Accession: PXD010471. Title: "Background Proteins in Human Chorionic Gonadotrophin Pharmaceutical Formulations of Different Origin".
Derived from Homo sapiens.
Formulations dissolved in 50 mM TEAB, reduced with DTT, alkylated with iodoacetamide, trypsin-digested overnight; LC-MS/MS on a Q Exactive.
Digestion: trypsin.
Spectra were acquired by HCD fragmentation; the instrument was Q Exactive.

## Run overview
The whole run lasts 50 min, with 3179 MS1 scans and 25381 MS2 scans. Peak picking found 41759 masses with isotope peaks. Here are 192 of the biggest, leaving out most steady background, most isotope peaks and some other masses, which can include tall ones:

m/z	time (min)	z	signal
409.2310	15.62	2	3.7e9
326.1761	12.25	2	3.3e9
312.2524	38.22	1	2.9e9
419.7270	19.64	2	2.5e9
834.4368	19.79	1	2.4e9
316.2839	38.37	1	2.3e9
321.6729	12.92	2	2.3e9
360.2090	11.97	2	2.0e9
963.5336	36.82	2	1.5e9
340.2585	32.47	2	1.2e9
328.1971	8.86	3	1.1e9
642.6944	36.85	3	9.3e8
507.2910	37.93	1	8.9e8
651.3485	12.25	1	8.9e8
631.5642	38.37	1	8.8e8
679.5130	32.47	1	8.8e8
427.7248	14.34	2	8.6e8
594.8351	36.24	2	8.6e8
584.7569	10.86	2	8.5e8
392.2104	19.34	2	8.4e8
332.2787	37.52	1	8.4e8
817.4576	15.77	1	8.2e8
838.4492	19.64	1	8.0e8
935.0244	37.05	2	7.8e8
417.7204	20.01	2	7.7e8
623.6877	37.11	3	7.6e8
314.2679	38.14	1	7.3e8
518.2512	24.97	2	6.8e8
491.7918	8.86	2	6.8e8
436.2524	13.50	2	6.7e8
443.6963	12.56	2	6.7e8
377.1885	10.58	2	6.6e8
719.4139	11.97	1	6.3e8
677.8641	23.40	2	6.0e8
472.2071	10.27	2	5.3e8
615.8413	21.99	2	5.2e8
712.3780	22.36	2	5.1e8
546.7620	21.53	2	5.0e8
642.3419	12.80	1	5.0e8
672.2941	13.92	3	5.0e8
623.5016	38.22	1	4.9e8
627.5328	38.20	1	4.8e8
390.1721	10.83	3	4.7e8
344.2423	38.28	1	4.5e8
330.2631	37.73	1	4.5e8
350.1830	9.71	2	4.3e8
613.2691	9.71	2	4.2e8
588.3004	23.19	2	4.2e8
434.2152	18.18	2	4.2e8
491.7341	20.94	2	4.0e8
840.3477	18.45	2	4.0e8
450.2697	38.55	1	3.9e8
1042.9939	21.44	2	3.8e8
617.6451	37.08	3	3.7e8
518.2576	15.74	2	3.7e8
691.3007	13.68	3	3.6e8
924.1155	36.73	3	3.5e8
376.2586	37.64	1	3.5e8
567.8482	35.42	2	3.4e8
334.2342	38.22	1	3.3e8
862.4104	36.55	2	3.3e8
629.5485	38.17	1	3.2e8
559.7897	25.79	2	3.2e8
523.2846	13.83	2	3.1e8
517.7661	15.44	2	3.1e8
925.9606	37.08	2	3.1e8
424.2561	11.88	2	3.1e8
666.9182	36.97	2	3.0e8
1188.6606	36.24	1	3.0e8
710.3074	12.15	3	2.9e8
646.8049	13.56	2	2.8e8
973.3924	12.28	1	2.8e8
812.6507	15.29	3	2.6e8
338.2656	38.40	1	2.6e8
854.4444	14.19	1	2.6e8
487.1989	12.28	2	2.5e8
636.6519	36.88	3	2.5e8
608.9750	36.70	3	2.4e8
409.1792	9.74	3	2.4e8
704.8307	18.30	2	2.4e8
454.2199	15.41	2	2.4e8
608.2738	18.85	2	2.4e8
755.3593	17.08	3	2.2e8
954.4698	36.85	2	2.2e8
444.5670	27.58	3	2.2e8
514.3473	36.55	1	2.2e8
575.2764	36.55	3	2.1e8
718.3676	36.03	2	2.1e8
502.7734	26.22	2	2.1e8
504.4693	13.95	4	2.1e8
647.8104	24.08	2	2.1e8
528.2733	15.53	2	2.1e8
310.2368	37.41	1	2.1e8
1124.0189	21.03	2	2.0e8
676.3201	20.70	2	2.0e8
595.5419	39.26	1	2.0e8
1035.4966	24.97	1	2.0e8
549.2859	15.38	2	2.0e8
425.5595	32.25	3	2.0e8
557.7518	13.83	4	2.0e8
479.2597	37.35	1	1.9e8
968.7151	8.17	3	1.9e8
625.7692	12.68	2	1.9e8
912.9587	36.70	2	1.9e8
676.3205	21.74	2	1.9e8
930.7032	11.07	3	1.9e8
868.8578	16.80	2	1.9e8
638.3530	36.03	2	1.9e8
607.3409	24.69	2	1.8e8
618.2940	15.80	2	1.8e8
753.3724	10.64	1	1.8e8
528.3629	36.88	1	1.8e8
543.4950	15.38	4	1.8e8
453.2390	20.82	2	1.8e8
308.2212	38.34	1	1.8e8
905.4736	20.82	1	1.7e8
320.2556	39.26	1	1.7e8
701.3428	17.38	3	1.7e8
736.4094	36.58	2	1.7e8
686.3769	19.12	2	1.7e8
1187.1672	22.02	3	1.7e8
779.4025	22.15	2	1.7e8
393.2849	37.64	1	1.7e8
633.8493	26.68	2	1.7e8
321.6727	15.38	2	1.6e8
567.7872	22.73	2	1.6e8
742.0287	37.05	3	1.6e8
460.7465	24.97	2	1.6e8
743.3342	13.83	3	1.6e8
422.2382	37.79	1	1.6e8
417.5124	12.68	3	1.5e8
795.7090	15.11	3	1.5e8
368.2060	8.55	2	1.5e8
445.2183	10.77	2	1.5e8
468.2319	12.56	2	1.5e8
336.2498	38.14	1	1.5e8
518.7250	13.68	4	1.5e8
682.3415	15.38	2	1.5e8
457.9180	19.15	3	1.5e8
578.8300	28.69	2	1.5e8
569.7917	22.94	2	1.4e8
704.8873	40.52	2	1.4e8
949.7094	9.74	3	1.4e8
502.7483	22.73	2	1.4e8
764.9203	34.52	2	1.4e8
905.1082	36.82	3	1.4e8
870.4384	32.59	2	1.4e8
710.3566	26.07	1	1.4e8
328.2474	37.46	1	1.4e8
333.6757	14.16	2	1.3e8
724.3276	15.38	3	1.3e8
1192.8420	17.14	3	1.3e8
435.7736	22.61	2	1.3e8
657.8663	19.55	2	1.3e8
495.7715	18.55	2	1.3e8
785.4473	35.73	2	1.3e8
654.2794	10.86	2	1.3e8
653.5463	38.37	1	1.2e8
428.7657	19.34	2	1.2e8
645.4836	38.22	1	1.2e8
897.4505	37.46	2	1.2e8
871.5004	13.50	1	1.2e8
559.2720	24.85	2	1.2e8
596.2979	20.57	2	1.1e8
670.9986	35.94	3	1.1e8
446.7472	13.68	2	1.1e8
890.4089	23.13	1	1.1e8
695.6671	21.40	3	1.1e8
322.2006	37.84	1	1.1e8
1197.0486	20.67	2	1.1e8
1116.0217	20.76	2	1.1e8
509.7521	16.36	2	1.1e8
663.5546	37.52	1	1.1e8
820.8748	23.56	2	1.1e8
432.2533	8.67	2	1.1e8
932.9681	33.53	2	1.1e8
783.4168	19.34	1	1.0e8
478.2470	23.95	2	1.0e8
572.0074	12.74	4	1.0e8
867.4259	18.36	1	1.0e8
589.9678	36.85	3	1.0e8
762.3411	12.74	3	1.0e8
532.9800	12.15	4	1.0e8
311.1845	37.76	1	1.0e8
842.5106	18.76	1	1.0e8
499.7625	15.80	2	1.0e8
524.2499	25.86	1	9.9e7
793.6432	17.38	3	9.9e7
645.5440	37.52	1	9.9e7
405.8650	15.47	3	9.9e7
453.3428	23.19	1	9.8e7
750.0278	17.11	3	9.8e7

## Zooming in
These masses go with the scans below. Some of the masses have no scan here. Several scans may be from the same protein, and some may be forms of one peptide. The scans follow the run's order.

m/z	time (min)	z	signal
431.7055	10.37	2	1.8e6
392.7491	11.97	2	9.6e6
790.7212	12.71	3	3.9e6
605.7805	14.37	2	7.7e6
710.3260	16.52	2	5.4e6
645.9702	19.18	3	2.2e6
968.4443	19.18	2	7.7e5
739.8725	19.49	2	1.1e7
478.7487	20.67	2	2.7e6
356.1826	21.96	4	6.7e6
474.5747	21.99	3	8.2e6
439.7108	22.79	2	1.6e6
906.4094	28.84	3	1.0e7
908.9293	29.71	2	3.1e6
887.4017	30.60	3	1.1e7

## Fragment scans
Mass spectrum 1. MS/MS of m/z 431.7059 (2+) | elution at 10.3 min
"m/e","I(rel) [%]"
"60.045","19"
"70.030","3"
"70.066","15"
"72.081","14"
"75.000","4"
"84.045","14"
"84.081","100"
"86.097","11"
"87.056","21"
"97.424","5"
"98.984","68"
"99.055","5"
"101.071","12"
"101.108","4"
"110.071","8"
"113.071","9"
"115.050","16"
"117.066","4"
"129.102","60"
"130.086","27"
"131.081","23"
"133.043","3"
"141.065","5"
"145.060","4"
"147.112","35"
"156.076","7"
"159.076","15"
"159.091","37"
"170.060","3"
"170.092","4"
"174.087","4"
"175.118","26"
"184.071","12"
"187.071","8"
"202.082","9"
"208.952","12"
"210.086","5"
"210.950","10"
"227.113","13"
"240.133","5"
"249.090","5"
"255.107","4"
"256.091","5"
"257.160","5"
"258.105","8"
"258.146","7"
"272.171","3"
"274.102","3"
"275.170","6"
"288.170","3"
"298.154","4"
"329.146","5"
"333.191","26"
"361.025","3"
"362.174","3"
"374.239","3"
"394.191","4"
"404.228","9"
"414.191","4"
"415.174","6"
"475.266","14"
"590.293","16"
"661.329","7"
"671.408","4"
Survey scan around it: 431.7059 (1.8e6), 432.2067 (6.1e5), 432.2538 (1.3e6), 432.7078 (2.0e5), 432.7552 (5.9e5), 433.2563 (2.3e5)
Peptide: GGSADAAWK 99%
Annotated peaks:
* 60.045 = Imm-S
* 84.081 = Imm-K-NH3
* 87.056 = a2
* 101.108 = Imm-K
* 115.050 = b2
* 129.102 = y1-H2O
* 130.086 = y1-NH3
* 147.112 = y1
* 159.091 = Imm-W
* 174.087 = a3
* 184.071 = b3-H2O
* 202.082 = b3
* 255.107 = b4-H2O
* 256.091 = internal SAD-H2O
* 274.102 = internal SAD
* 329.146 = internal ADAA
* 333.191 = y2
* 394.191 = y8-H2O++
* 404.228 = y3
* 475.266 = y4
* 590.293 = y5
* 661.329 = y6

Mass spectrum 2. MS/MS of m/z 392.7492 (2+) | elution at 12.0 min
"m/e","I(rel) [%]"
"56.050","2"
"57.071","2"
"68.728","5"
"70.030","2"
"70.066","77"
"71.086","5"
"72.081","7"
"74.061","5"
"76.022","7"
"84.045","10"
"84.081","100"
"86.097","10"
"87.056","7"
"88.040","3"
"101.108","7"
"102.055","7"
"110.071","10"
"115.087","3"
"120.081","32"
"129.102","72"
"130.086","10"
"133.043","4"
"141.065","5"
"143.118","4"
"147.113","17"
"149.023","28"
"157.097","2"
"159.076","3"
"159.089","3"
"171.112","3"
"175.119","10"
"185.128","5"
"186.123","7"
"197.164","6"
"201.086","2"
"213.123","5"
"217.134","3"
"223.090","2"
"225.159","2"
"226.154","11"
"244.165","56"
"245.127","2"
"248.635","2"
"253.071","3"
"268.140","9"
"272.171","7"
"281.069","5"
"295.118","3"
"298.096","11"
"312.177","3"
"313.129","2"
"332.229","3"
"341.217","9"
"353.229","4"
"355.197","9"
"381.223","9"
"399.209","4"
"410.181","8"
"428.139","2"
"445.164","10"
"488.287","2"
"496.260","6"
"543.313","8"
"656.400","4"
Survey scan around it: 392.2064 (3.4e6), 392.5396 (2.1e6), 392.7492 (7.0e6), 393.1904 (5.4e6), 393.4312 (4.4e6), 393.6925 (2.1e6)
Peptide: KLAVEPK 95%
Annotated peaks:
* 70.066 = Imm-P
* 72.081 = Imm-V
* 84.045 = Imm-E-H2O
* 84.081 = Imm-K-NH3
* 86.097 = Imm-L/I
* 101.108 = a1
* 102.055 = Imm-E
* 129.102 = y1-H2O
* 130.086 = y1-NH3
* 147.113 = y1
* 225.159 = b2-NH3
* 226.154 = y2-H2O
* 244.165 = y2
* 355.197 = y3-H2O
* 543.313 = y5
* 656.400 = y6

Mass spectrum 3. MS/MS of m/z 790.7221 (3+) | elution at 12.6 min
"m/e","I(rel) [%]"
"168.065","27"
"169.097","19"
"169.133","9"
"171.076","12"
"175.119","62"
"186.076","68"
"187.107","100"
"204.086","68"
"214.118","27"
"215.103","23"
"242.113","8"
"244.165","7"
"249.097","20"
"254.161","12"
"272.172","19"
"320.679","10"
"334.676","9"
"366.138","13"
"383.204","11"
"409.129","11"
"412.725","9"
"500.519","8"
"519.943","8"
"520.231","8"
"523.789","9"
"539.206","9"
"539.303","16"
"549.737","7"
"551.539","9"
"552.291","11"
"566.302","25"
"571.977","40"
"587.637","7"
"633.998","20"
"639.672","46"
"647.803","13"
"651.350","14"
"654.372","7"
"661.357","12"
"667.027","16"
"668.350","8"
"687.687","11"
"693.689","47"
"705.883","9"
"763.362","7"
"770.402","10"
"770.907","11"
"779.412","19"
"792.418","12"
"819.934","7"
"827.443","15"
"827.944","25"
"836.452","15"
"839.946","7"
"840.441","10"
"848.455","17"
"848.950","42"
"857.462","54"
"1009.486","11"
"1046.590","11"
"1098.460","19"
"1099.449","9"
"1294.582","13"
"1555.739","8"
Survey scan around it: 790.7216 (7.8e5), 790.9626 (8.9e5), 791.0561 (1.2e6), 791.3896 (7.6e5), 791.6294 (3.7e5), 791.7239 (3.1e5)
Peptide: RPEREPPPT(+656.23)PPRER 90%
Annotated peaks:
* 168.065 = HexNAc-2H2O
* 175.119 = y1
* 186.076 = HexNAc-H2O
* 204.086 = HexNAc
* 254.161 = b2
* 334.676 = b5++
* 366.138 = HexHexNAc
* 383.204 = b3
* 519.943 = y13+++
* 523.789 = y9++
* 539.303 = b4
* 571.977 = Y0+++
* 639.672 = Y1+++
* 654.372 = y5
* 668.350 = b5
* 705.883 = b12++
* 770.402 = b13++
* 770.907 = y13-NH3++
* 779.412 = y13++
* 857.462 = Y0++
* 1046.590 = y9

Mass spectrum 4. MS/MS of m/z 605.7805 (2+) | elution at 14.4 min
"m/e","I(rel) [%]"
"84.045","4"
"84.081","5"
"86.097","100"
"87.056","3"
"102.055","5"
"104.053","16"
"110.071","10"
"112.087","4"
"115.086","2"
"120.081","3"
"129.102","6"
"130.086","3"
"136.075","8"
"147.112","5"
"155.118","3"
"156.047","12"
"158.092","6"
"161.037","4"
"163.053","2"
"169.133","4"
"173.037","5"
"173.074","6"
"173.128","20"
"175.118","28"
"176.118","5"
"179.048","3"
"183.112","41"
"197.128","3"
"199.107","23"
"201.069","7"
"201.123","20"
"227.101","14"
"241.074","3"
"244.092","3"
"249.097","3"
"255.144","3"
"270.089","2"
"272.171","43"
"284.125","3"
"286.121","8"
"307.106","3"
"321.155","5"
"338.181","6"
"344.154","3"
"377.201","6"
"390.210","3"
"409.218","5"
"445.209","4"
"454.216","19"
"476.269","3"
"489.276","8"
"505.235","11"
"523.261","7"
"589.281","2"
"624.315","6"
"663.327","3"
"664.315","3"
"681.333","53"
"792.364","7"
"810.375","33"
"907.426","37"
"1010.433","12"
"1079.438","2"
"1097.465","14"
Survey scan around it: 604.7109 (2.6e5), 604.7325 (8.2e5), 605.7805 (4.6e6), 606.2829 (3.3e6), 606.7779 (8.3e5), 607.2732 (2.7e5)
Peptide: ISCPEGTNAYR 99%
Annotated peaks:
* 84.045 = Imm-E-H2O
* 86.097 = Imm-L/I
* 87.056 = Imm-N
* 102.055 = Imm-E
* 112.087 = Imm-R-NH3
* 136.075 = Imm-Y
* 158.092 = y1-NH3
* 173.074 = internal CP-CO
* 173.128 = a2
* 175.118 = y1
* 183.112 = b2-H2O
* 199.107 = internal PE-CO
* 201.069 = internal CP
* 201.123 = b2
* 227.101 = internal PE
* 284.125 = internal PEG
* 286.121 = b3-H2O
* 321.155 = y2-NH3
* 338.181 = y2
* 344.154 = internal GTNA
* 409.218 = y3
* 445.209 = y8-H2O++
* 454.216 = y8++
* 523.261 = y4
* 681.333 = y6
* 792.364 = y7-H2O
* 810.375 = y7
* 907.426 = y8
* 1010.433 = y9
* 1097.465 = y10

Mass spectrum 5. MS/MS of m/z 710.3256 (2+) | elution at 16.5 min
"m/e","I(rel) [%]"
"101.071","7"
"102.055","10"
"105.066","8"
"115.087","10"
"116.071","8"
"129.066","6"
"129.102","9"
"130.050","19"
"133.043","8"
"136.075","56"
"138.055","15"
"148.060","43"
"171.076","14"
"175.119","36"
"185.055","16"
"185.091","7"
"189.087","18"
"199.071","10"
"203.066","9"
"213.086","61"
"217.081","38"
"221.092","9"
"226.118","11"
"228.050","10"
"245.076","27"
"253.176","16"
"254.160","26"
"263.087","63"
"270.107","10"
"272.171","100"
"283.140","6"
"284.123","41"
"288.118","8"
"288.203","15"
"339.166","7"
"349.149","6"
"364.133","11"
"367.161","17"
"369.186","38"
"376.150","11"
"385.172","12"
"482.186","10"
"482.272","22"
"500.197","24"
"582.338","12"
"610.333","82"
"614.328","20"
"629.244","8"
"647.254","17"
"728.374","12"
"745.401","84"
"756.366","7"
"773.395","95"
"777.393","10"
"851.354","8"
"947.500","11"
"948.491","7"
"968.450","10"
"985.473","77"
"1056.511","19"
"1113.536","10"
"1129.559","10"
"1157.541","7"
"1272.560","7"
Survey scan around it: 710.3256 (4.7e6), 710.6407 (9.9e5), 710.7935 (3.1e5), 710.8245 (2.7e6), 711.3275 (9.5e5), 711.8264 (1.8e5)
Peptide: RPDIQYPDATDE 99%
Annotated peaks:
* 101.071 = Imm-Q
* 102.055 = Imm-E
* 130.050 = y1-H2O
* 136.075 = Imm-Y
* 148.060 = y1
* 185.091 = internal PD-CO
* 189.087 = internal TD-CO
* 199.071 = internal TD-H2O
* 213.086 = internal PD
* 217.081 = internal TD
* 245.076 = y2-H2O
* 254.160 = b2
* 263.087 = y2
* 270.107 = internal DAT-H2O
* 284.123 = internal PDA
* 288.118 = internal DAT
* 364.133 = y3
* 369.186 = b3
* 376.150 = internal YPD
* 385.172 = internal PDAT
* 482.272 = b4
* 500.197 = internal PDATD
* 582.338 = a5
* 610.333 = b5
* 629.244 = y6-H2O
* 647.254 = y6
* 745.401 = a6
* 756.366 = b6-NH3
* 773.395 = b6
* 968.450 = b8-NH3
* 985.473 = b8
* 1056.511 = b9
* 1129.559 = a10
* 1157.541 = b10
* 1272.560 = b11

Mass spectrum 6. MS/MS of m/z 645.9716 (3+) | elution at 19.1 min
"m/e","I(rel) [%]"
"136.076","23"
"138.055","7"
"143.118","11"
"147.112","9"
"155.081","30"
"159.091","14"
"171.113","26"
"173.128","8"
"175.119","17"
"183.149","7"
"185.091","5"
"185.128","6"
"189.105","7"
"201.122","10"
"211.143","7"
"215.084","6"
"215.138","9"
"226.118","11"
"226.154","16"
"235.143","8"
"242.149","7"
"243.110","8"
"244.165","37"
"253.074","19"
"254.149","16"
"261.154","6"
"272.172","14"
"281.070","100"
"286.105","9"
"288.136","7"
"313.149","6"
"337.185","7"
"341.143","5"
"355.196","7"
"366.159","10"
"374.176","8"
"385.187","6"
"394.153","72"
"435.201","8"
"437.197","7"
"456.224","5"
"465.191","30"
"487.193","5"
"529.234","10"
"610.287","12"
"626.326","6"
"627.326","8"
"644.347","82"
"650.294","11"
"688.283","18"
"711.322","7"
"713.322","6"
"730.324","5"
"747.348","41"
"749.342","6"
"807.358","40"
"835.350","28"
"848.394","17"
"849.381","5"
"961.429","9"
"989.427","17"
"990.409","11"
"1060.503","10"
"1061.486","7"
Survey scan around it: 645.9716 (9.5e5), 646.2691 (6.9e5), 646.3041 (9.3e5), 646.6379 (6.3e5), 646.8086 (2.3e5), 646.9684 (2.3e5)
Peptide: ERQNCGFPGVTPSQCANK 99%
Annotated peaks:
* 147.112 = y1
* 261.154 = y2
* 374.176 = y7++
* 435.201 = y4
* 650.294 = y6
* 688.283 = b6
* 730.324 = y7-NH3
* 747.348 = y7
* 807.358 = a7
* 835.350 = b7
* 848.394 = y8
* 961.429 = a9
* 989.427 = b9

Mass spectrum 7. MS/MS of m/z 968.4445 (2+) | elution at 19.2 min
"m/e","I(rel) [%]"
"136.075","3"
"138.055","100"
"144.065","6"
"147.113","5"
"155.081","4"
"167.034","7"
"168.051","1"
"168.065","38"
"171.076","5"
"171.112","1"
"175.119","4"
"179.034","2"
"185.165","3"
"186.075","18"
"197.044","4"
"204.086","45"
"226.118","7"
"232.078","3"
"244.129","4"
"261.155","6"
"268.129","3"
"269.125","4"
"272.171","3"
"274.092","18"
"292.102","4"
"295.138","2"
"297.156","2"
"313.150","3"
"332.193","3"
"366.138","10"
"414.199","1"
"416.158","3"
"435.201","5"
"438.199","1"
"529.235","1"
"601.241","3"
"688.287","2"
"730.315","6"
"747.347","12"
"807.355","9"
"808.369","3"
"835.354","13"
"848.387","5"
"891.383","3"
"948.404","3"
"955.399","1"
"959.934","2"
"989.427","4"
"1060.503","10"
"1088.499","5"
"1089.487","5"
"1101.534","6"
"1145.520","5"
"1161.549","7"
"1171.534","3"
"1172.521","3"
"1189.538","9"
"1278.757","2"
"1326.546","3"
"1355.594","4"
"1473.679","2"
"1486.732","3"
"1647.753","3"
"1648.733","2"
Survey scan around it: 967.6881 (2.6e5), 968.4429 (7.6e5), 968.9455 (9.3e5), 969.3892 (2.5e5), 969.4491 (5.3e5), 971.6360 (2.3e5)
Same neutral mass as scan 6, at another charge and at about the same time. Recurring here: scan 6's b6, b7, b9, y1, y2, y4, y7 and y8.
Peptide: ERQNCGFPGVTPSQCANK 99%
Annotated peaks:
* 147.113 = y1
* 244.129 = y2-NH3
* 261.155 = y2
* 269.125 = b2-NH3
* 295.138 = internal PSQ-H2O
* 313.150 = internal PSQ
* 332.193 = y3
* 414.199 = internal TPSQ
* 416.158 = internal PSQC
* 435.201 = y4
* 601.241 = internal PSQCAN
* 688.287 = b6
* 730.315 = y7-NH3
* 747.347 = y7
* 807.355 = a7
* 835.354 = b7
* 848.387 = y8
* 959.934 = precursor-NH3++
* 989.427 = b9
* 1060.503 = a10
* 1088.499 = b10
* 1101.534 = y11
* 1161.549 = a11
* 1171.534 = b11-H2O
* 1172.521 = b11-NH3
* 1189.538 = b11

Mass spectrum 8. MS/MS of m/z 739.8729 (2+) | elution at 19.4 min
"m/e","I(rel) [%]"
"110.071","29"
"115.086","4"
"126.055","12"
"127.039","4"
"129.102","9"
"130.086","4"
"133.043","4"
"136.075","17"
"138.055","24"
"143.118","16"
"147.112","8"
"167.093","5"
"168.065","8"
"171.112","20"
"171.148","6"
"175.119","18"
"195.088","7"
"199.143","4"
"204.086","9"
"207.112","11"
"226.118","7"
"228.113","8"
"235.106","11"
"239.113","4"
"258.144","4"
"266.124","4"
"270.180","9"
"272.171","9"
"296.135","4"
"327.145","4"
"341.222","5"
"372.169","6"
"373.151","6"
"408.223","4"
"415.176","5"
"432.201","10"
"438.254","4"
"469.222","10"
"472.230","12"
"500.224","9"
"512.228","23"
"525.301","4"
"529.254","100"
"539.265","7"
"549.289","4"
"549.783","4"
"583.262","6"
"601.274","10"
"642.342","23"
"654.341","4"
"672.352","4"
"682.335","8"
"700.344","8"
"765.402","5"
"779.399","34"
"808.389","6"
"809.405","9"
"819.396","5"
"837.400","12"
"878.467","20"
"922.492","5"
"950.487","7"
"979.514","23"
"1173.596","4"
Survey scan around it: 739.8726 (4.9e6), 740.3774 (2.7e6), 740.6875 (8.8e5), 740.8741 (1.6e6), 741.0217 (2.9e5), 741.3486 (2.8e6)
Peptide: YAAGHTVHLPPC(+57.02)R 99%
Annotated peaks:
* 110.071 = Imm-H
* 133.043 = Imm-C(cam)
* 136.075 = Imm-Y
* 167.093 = internal GH-CO
* 175.119 = y1
* 195.088 = internal GH
* 207.112 = a2
* 235.106 = b2
* 239.113 = internal HT
* 266.124 = internal AGH
* 296.135 = internal GHT
* 415.176 = y3-NH3
* 432.201 = y3
* 472.230 = a5
* 500.224 = b5
* 512.228 = y4-NH3
* 529.254 = y4
* 549.783 = y9-H2O++
* 583.262 = b6-H2O
* 601.274 = b6
* 642.342 = y5
* 682.335 = b7-H2O
* 700.344 = b7
* 779.399 = y6
* 809.405 = a8
* 819.396 = b8-H2O
* 837.400 = b8
* 878.467 = y7
* 922.492 = a9
* 950.487 = b9
* 979.514 = y8
* 1173.596 = y10

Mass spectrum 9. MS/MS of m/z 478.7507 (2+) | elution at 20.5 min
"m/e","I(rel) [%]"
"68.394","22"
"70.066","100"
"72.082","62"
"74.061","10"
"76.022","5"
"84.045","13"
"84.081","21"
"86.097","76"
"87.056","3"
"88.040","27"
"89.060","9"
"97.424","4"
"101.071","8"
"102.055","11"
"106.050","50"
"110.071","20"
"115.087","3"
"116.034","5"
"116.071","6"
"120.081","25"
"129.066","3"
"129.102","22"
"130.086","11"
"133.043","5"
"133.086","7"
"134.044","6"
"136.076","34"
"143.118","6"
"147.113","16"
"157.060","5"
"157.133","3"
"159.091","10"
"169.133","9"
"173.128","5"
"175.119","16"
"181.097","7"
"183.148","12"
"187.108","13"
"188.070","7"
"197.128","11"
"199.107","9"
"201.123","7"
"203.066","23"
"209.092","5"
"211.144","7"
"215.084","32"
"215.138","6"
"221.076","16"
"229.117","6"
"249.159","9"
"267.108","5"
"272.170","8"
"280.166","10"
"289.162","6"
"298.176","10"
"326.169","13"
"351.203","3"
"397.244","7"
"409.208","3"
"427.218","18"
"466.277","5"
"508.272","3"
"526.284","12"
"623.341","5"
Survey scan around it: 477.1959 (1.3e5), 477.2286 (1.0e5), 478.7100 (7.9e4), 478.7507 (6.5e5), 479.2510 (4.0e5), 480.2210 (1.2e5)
Peptide: VPTVEPLDS 99%
Annotated peaks:
* 70.066 = Imm-P
* 72.082 = Imm-V
* 74.061 = Imm-T
* 84.045 = Imm-E-H2O
* 86.097 = Imm-L/I
* 88.040 = y1-H2O
* 102.055 = Imm-E
* 106.050 = y1
* 169.133 = a2
* 173.128 = internal TV-CO
* 181.097 = internal PT-H2O
* 183.148 = internal PL-CO
* 197.128 = b2
* 199.107 = internal PT
* 201.123 = internal TV
* 203.066 = y2-H2O
* 211.144 = internal PL
* 221.076 = y2
* 229.117 = internal VE
* 280.166 = b3-H2O
* 298.176 = b3
* 326.169 = internal VEP
* 397.244 = b4
* 427.218 = internal PTVE
* 508.272 = b5-H2O
* 526.284 = b5
* 623.341 = b6

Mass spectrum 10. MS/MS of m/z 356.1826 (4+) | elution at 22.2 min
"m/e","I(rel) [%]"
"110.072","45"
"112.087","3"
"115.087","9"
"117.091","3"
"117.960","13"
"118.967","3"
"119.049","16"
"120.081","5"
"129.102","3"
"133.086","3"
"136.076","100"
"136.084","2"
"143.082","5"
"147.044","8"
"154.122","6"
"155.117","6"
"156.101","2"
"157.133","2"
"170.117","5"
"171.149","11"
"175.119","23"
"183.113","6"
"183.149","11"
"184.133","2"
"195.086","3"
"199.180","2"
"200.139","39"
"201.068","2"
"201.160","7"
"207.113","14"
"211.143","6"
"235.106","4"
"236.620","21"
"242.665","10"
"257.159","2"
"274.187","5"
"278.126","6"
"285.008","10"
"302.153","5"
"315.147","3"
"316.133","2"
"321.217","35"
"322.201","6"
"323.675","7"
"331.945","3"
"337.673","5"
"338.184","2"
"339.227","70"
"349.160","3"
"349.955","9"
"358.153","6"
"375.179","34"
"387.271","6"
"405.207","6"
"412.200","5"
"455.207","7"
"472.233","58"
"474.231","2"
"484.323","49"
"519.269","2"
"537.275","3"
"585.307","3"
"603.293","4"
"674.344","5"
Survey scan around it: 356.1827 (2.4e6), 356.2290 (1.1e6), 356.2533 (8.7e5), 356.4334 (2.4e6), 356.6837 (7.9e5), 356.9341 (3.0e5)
Against scan 8, the neutral mass is about 57.03 Da lighter. Recurring here: that scan's b2 and y1. Shifted by that mass: scan 8's y3 to 375.179, y4 to 472.233, y5 to 585.307.
Peptide: YAAGHTVHLPPCR 99%
Annotated peaks:
* 110.072 = Imm-H
* 112.087 = Imm-R-NH3
* 115.087 = internal AA-CO
* 136.076 = Imm-Y
* 143.082 = internal AA
* 175.119 = y1
* 183.149 = internal LP-CO
* 195.086 = internal GH
* 201.068 = internal PC
* 207.113 = a2
* 211.143 = internal LP
* 235.106 = b2
* 236.620 = y4++
* 278.126 = y2
* 338.184 = internal HTV
* 358.153 = y3-NH3
* 375.179 = y3
* 455.207 = y4-NH3
* 472.233 = y4
* 585.307 = y5

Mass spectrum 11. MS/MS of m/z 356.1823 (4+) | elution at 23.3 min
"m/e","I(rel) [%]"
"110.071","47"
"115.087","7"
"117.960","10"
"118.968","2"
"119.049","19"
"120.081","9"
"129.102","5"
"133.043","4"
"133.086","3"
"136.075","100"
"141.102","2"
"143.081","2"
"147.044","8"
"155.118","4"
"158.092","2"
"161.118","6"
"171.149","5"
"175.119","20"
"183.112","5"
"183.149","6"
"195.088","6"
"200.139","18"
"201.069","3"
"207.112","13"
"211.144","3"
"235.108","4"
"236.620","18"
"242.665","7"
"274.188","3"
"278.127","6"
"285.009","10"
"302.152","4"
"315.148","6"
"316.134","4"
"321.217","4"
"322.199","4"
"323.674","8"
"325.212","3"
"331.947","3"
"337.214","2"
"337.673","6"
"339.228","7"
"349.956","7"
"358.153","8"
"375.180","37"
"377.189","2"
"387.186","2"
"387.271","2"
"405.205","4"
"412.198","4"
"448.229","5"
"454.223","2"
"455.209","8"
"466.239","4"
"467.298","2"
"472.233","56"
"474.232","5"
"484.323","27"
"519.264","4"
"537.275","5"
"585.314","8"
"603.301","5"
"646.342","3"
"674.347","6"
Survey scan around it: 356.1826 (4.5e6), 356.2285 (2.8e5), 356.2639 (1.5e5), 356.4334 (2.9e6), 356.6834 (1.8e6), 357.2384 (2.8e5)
Same precursor as scan 10. Shared peaks include scan 10's b2, y1, y2, y3, y4, y4++ and y5.
Peptide: YAAGHTVHLPPCR 99%
Annotated peaks:
* 110.071 = Imm-H
* 115.087 = internal AA-CO
* 136.075 = Imm-Y
* 143.081 = internal AA
* 158.092 = y1-NH3
* 175.119 = y1
* 183.149 = internal LP-CO
* 195.088 = internal GH
* 201.069 = internal PC
* 207.112 = a2
* 211.144 = internal LP
* 235.108 = b2
* 236.620 = y4++
* 278.127 = y2
* 358.153 = y3-NH3
* 375.180 = y3
* 454.223 = y4-H2O
* 455.209 = y4-NH3
* 472.233 = y4
* 585.314 = y5

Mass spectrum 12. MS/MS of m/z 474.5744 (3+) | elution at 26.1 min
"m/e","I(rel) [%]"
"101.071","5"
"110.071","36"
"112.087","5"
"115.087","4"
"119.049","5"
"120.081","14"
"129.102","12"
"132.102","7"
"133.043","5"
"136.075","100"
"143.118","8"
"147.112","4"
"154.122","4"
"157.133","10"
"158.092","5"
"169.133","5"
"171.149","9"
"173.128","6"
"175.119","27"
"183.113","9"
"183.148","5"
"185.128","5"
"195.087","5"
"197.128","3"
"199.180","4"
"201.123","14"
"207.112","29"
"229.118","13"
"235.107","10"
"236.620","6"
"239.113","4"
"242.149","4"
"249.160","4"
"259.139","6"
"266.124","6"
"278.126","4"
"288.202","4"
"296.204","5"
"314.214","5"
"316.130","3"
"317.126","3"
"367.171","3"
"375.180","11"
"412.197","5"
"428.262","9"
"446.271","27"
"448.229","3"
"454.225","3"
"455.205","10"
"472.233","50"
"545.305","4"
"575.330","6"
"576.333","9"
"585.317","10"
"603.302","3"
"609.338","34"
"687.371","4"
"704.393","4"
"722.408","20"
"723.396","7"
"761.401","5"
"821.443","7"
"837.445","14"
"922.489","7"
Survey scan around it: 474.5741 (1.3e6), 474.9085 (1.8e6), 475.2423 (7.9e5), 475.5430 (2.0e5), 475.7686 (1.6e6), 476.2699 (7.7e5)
Same neutral mass as scan 10, at another charge, but 4 min later. Shared peaks include that scan's b2, y1, y2, y3, y4, y4++ and y5.
Peptide: YAAGHTVHLPPCR 99%
Annotated peaks:
* 110.071 = Imm-H
* 112.087 = Imm-R-NH3
* 136.075 = Imm-Y
* 158.092 = y1-NH3
* 173.128 = internal TV-CO
* 175.119 = y1
* 183.113 = internal TV-H2O
* 195.087 = internal GH
* 201.123 = internal TV
* 207.112 = a2
* 235.107 = b2
* 236.620 = y4++
* 239.113 = internal HT
* 266.124 = internal AGH
* 278.126 = y2
* 367.171 = internal AGHT
* 375.180 = y3
* 454.225 = y4-H2O
* 455.205 = y4-NH3
* 472.233 = y4
* 585.317 = y5
* 821.443 = y7
* 922.489 = y8

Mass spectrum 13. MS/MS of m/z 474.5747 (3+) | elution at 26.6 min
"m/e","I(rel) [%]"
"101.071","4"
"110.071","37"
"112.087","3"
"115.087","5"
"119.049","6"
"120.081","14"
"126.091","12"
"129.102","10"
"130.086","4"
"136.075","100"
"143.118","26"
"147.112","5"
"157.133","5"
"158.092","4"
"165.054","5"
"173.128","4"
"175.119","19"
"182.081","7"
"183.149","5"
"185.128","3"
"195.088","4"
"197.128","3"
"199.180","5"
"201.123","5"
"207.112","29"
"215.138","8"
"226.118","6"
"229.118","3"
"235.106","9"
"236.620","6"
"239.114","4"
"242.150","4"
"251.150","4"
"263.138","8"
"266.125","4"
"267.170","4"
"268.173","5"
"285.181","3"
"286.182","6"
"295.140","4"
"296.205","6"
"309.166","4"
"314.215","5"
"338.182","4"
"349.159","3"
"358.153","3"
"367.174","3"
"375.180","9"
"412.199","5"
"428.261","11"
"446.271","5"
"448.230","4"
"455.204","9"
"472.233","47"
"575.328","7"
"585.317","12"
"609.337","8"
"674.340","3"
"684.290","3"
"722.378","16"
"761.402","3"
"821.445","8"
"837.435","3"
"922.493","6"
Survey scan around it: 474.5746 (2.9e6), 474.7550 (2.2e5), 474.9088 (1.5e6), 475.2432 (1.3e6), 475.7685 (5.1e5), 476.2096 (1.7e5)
The same precursor as scan 12. The peaks in common include scan 12's b2, y1, y3, y4, y4++, y5, y7 and y8.
Peptide: YAAGHTVHLPPCR 99%
Annotated peaks:
* 110.071 = Imm-H
* 112.087 = Imm-R-NH3
* 136.075 = Imm-Y
* 158.092 = y1-NH3
* 173.128 = internal TV-CO
* 175.119 = y1
* 195.088 = internal GH
* 201.123 = internal TV
* 207.112 = a2
* 235.106 = b2
* 236.620 = y4++
* 239.114 = internal HT
* 251.150 = internal HL
* 266.125 = internal AGH
* 338.182 = internal HTV
* 358.153 = y3-NH3
* 367.174 = internal AGHT
* 375.180 = y3
* 455.204 = y4-NH3
* 472.233 = y4
* 585.317 = y5
* 722.378 = y6
* 821.445 = y7
* 922.493 = y8

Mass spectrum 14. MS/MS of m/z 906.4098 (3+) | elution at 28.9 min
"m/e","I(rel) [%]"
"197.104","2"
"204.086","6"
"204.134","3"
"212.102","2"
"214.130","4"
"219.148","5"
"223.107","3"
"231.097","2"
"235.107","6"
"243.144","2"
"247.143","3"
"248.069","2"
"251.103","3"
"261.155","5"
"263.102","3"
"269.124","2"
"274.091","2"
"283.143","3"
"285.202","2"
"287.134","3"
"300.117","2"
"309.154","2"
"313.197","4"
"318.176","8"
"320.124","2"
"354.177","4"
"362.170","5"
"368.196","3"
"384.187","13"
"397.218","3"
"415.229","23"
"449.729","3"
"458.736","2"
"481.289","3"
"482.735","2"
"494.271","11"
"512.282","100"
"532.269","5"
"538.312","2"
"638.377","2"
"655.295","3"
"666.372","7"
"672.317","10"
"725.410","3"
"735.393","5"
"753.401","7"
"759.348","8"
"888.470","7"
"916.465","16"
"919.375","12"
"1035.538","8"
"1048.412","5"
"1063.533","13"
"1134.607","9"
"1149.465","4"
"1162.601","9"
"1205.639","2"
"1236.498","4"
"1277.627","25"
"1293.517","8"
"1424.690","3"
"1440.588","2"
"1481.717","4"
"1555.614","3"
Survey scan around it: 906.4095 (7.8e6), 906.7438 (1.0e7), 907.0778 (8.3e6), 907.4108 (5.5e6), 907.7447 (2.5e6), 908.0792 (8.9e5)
Peptide: GRVPAGQSYFVDFGSTEC(+57.02)SC(+57.02)PPGGGK 99%
Annotated peaks:
* 197.104 = b2-NH3
* 204.134 = y2
* 212.102 = internal PGG
* 214.130 = b2
* 219.148 = internal FV-CO
* 223.107 = internal SY-CO
* 231.097 = internal TE
* 235.107 = internal DF-CO
* 243.144 = y3-H2O
* 247.143 = internal FV
* 248.069 = internal C(+57.02)S
* 251.103 = internal SY
* 261.155 = y3
* 263.102 = internal DF
* 269.124 = internal PGGG
* 285.202 = a3
* 309.154 = internal PPGG
* 313.197 = b3
* 318.176 = y4
* 320.124 = internal DFG
* 354.177 = internal PAGQ
* 362.170 = internal FVD
* 368.196 = b8-H2O++
* 415.229 = y5
* 449.729 = b9-H2O++
* 458.736 = b9++
* 481.289 = b5
* 512.282 = y6
* 532.269 = b10++
* 538.312 = b6
* 638.377 = a7
* 666.372 = b7
* 672.317 = y7
* 735.393 = b8-H2O
* 753.401 = b8
* 759.348 = y8
* 888.470 = a9
* 916.465 = b9
* 919.375 = y9
* 1035.538 = a10
* 1048.412 = y10
* 1063.533 = b10
* 1134.607 = a11
* 1149.465 = y11
* 1162.601 = b11
* 1236.498 = y12
* 1277.627 = b12
* 1293.517 = y13
* 1424.690 = b13
* 1440.588 = y14
* 1481.717 = b14
* 1555.614 = y15

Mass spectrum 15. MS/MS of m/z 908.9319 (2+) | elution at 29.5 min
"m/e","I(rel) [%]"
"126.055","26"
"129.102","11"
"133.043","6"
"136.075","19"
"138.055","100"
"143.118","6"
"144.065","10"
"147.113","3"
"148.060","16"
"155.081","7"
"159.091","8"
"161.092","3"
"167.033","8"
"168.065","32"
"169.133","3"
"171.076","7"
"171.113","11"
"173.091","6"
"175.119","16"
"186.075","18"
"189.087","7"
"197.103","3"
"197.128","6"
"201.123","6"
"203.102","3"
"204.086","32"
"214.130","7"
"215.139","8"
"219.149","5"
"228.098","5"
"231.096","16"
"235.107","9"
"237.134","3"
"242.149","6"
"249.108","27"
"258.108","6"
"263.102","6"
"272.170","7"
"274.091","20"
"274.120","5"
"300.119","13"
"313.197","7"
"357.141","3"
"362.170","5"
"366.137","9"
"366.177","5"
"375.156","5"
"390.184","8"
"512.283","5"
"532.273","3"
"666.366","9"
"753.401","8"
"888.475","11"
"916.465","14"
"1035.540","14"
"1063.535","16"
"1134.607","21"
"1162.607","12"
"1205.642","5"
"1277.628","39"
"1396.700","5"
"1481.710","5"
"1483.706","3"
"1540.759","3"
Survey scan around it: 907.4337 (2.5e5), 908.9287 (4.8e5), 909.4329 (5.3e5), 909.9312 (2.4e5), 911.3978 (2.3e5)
Against scan 14, the neutral mass is about 900.36 Da lighter. Recurring here: scan 14's b7, b8, b9, b10, b10++, b11, b12 and b14. Moved by the same mass: scan 14's y11 to 249.108 (y2 here).
Peptide: GRVPAGQSYFVDFGSTE 99%
Annotated peaks:
* 136.075 = Imm-Y
* 148.060 = y1
* 197.103 = b2-NH3
* 214.130 = b2
* 231.096 = y2-H2O
* 249.108 = y2
* 313.197 = b3
* 362.170 = internal FVD
* 375.156 = y4-H2O
* 532.273 = b10++
* 666.366 = b7
* 753.401 = b8
* 916.465 = b9
* 1035.540 = a10
* 1063.535 = b10
* 1134.607 = a11
* 1162.607 = b11
* 1277.628 = b12
* 1481.710 = b14

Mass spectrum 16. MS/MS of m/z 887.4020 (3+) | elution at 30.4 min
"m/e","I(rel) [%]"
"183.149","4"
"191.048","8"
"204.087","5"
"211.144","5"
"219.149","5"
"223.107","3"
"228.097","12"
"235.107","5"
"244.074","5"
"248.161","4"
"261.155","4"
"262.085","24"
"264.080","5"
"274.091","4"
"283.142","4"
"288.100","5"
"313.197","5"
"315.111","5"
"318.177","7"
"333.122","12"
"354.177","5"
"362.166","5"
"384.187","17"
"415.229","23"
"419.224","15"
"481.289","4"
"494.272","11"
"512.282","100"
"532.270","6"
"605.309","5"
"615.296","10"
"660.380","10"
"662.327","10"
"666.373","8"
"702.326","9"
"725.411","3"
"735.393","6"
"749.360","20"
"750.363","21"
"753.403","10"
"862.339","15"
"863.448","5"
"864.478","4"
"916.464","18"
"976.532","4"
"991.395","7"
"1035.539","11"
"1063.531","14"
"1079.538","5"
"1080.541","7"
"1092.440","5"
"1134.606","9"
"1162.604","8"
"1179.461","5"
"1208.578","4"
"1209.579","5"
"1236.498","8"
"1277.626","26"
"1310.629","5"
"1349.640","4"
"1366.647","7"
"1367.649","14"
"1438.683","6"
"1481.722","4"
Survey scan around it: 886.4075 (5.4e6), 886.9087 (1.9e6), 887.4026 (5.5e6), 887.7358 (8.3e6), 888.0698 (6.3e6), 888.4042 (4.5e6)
Against scan 14, this peptide measures about 57.02 Da lighter. The peaks in common include that scan's y3, y4, y5, y6 and y12. Shifted by that mass: that scan's b6 to 481.289 (b5 here).
Peptide: RVPAGQSYFVDFGSTEC(+57.02)SC(+57.02)PPGGGK 90%
Annotated peaks:
* 261.155 = y3
* 318.177 = y4
* 354.177 = internal PAGQ
* 415.229 = y5
* 481.289 = b5
* 512.282 = y6
* 1236.498 = y12

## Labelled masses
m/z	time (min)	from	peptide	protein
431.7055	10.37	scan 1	GGSADAAWK	HEG1
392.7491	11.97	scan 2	KLAVEPK	ICAM2
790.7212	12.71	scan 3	RPEREPPPT(+656.23)PPRER	HEG1
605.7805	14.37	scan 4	ISCPEGTNAYR	REG1A (or a close relative)
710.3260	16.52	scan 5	RPDIQYPDATDE	SPP1
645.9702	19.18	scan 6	ERQNCGFPGVTPSQCANK	TFF1
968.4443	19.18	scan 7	ERQNCGFPGVTPSQCANK	TFF1
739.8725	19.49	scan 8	YAAGHTVHLPPC(+57.02)R	FBLN2
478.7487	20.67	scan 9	VPTVEPLDS	ICAM2
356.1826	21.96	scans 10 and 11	YAAGHTVHLPPCR	FBLN2
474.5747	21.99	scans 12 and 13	YAAGHTVHLPPCR	FBLN2
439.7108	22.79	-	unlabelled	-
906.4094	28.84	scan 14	GRVPAGQSYFVDFGSTEC(+57.02)SC(+57.02)PPGGGK	FBLN2
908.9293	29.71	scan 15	GRVPAGQSYFVDFGSTE	FBLN2
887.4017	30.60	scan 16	RVPAGQSYFVDFGSTEC(+57.02)SC(+57.02)PPGGGK	FBLN2

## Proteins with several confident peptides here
- Scans 1 and 3: 2 peptides of Protein HEG homolog 1 (HEG1, Q9ULI3). These scans cover residues 59-72 and 102-110 of its 1381 residues.
- Scans 2 and 9: 2 peptides of Intercellular adhesion molecule 2 (ICAM2, P13598). These scans cover residues 35-41 and 136-144 of its 275 residues.
- Scans 8, 10, 11, 12, 13, 14, 15 and 16: 4 peptides of Fibulin-2 (FBLN2, P98095). These scans cover residues 81-106 and 146-158 of its 1184 residues.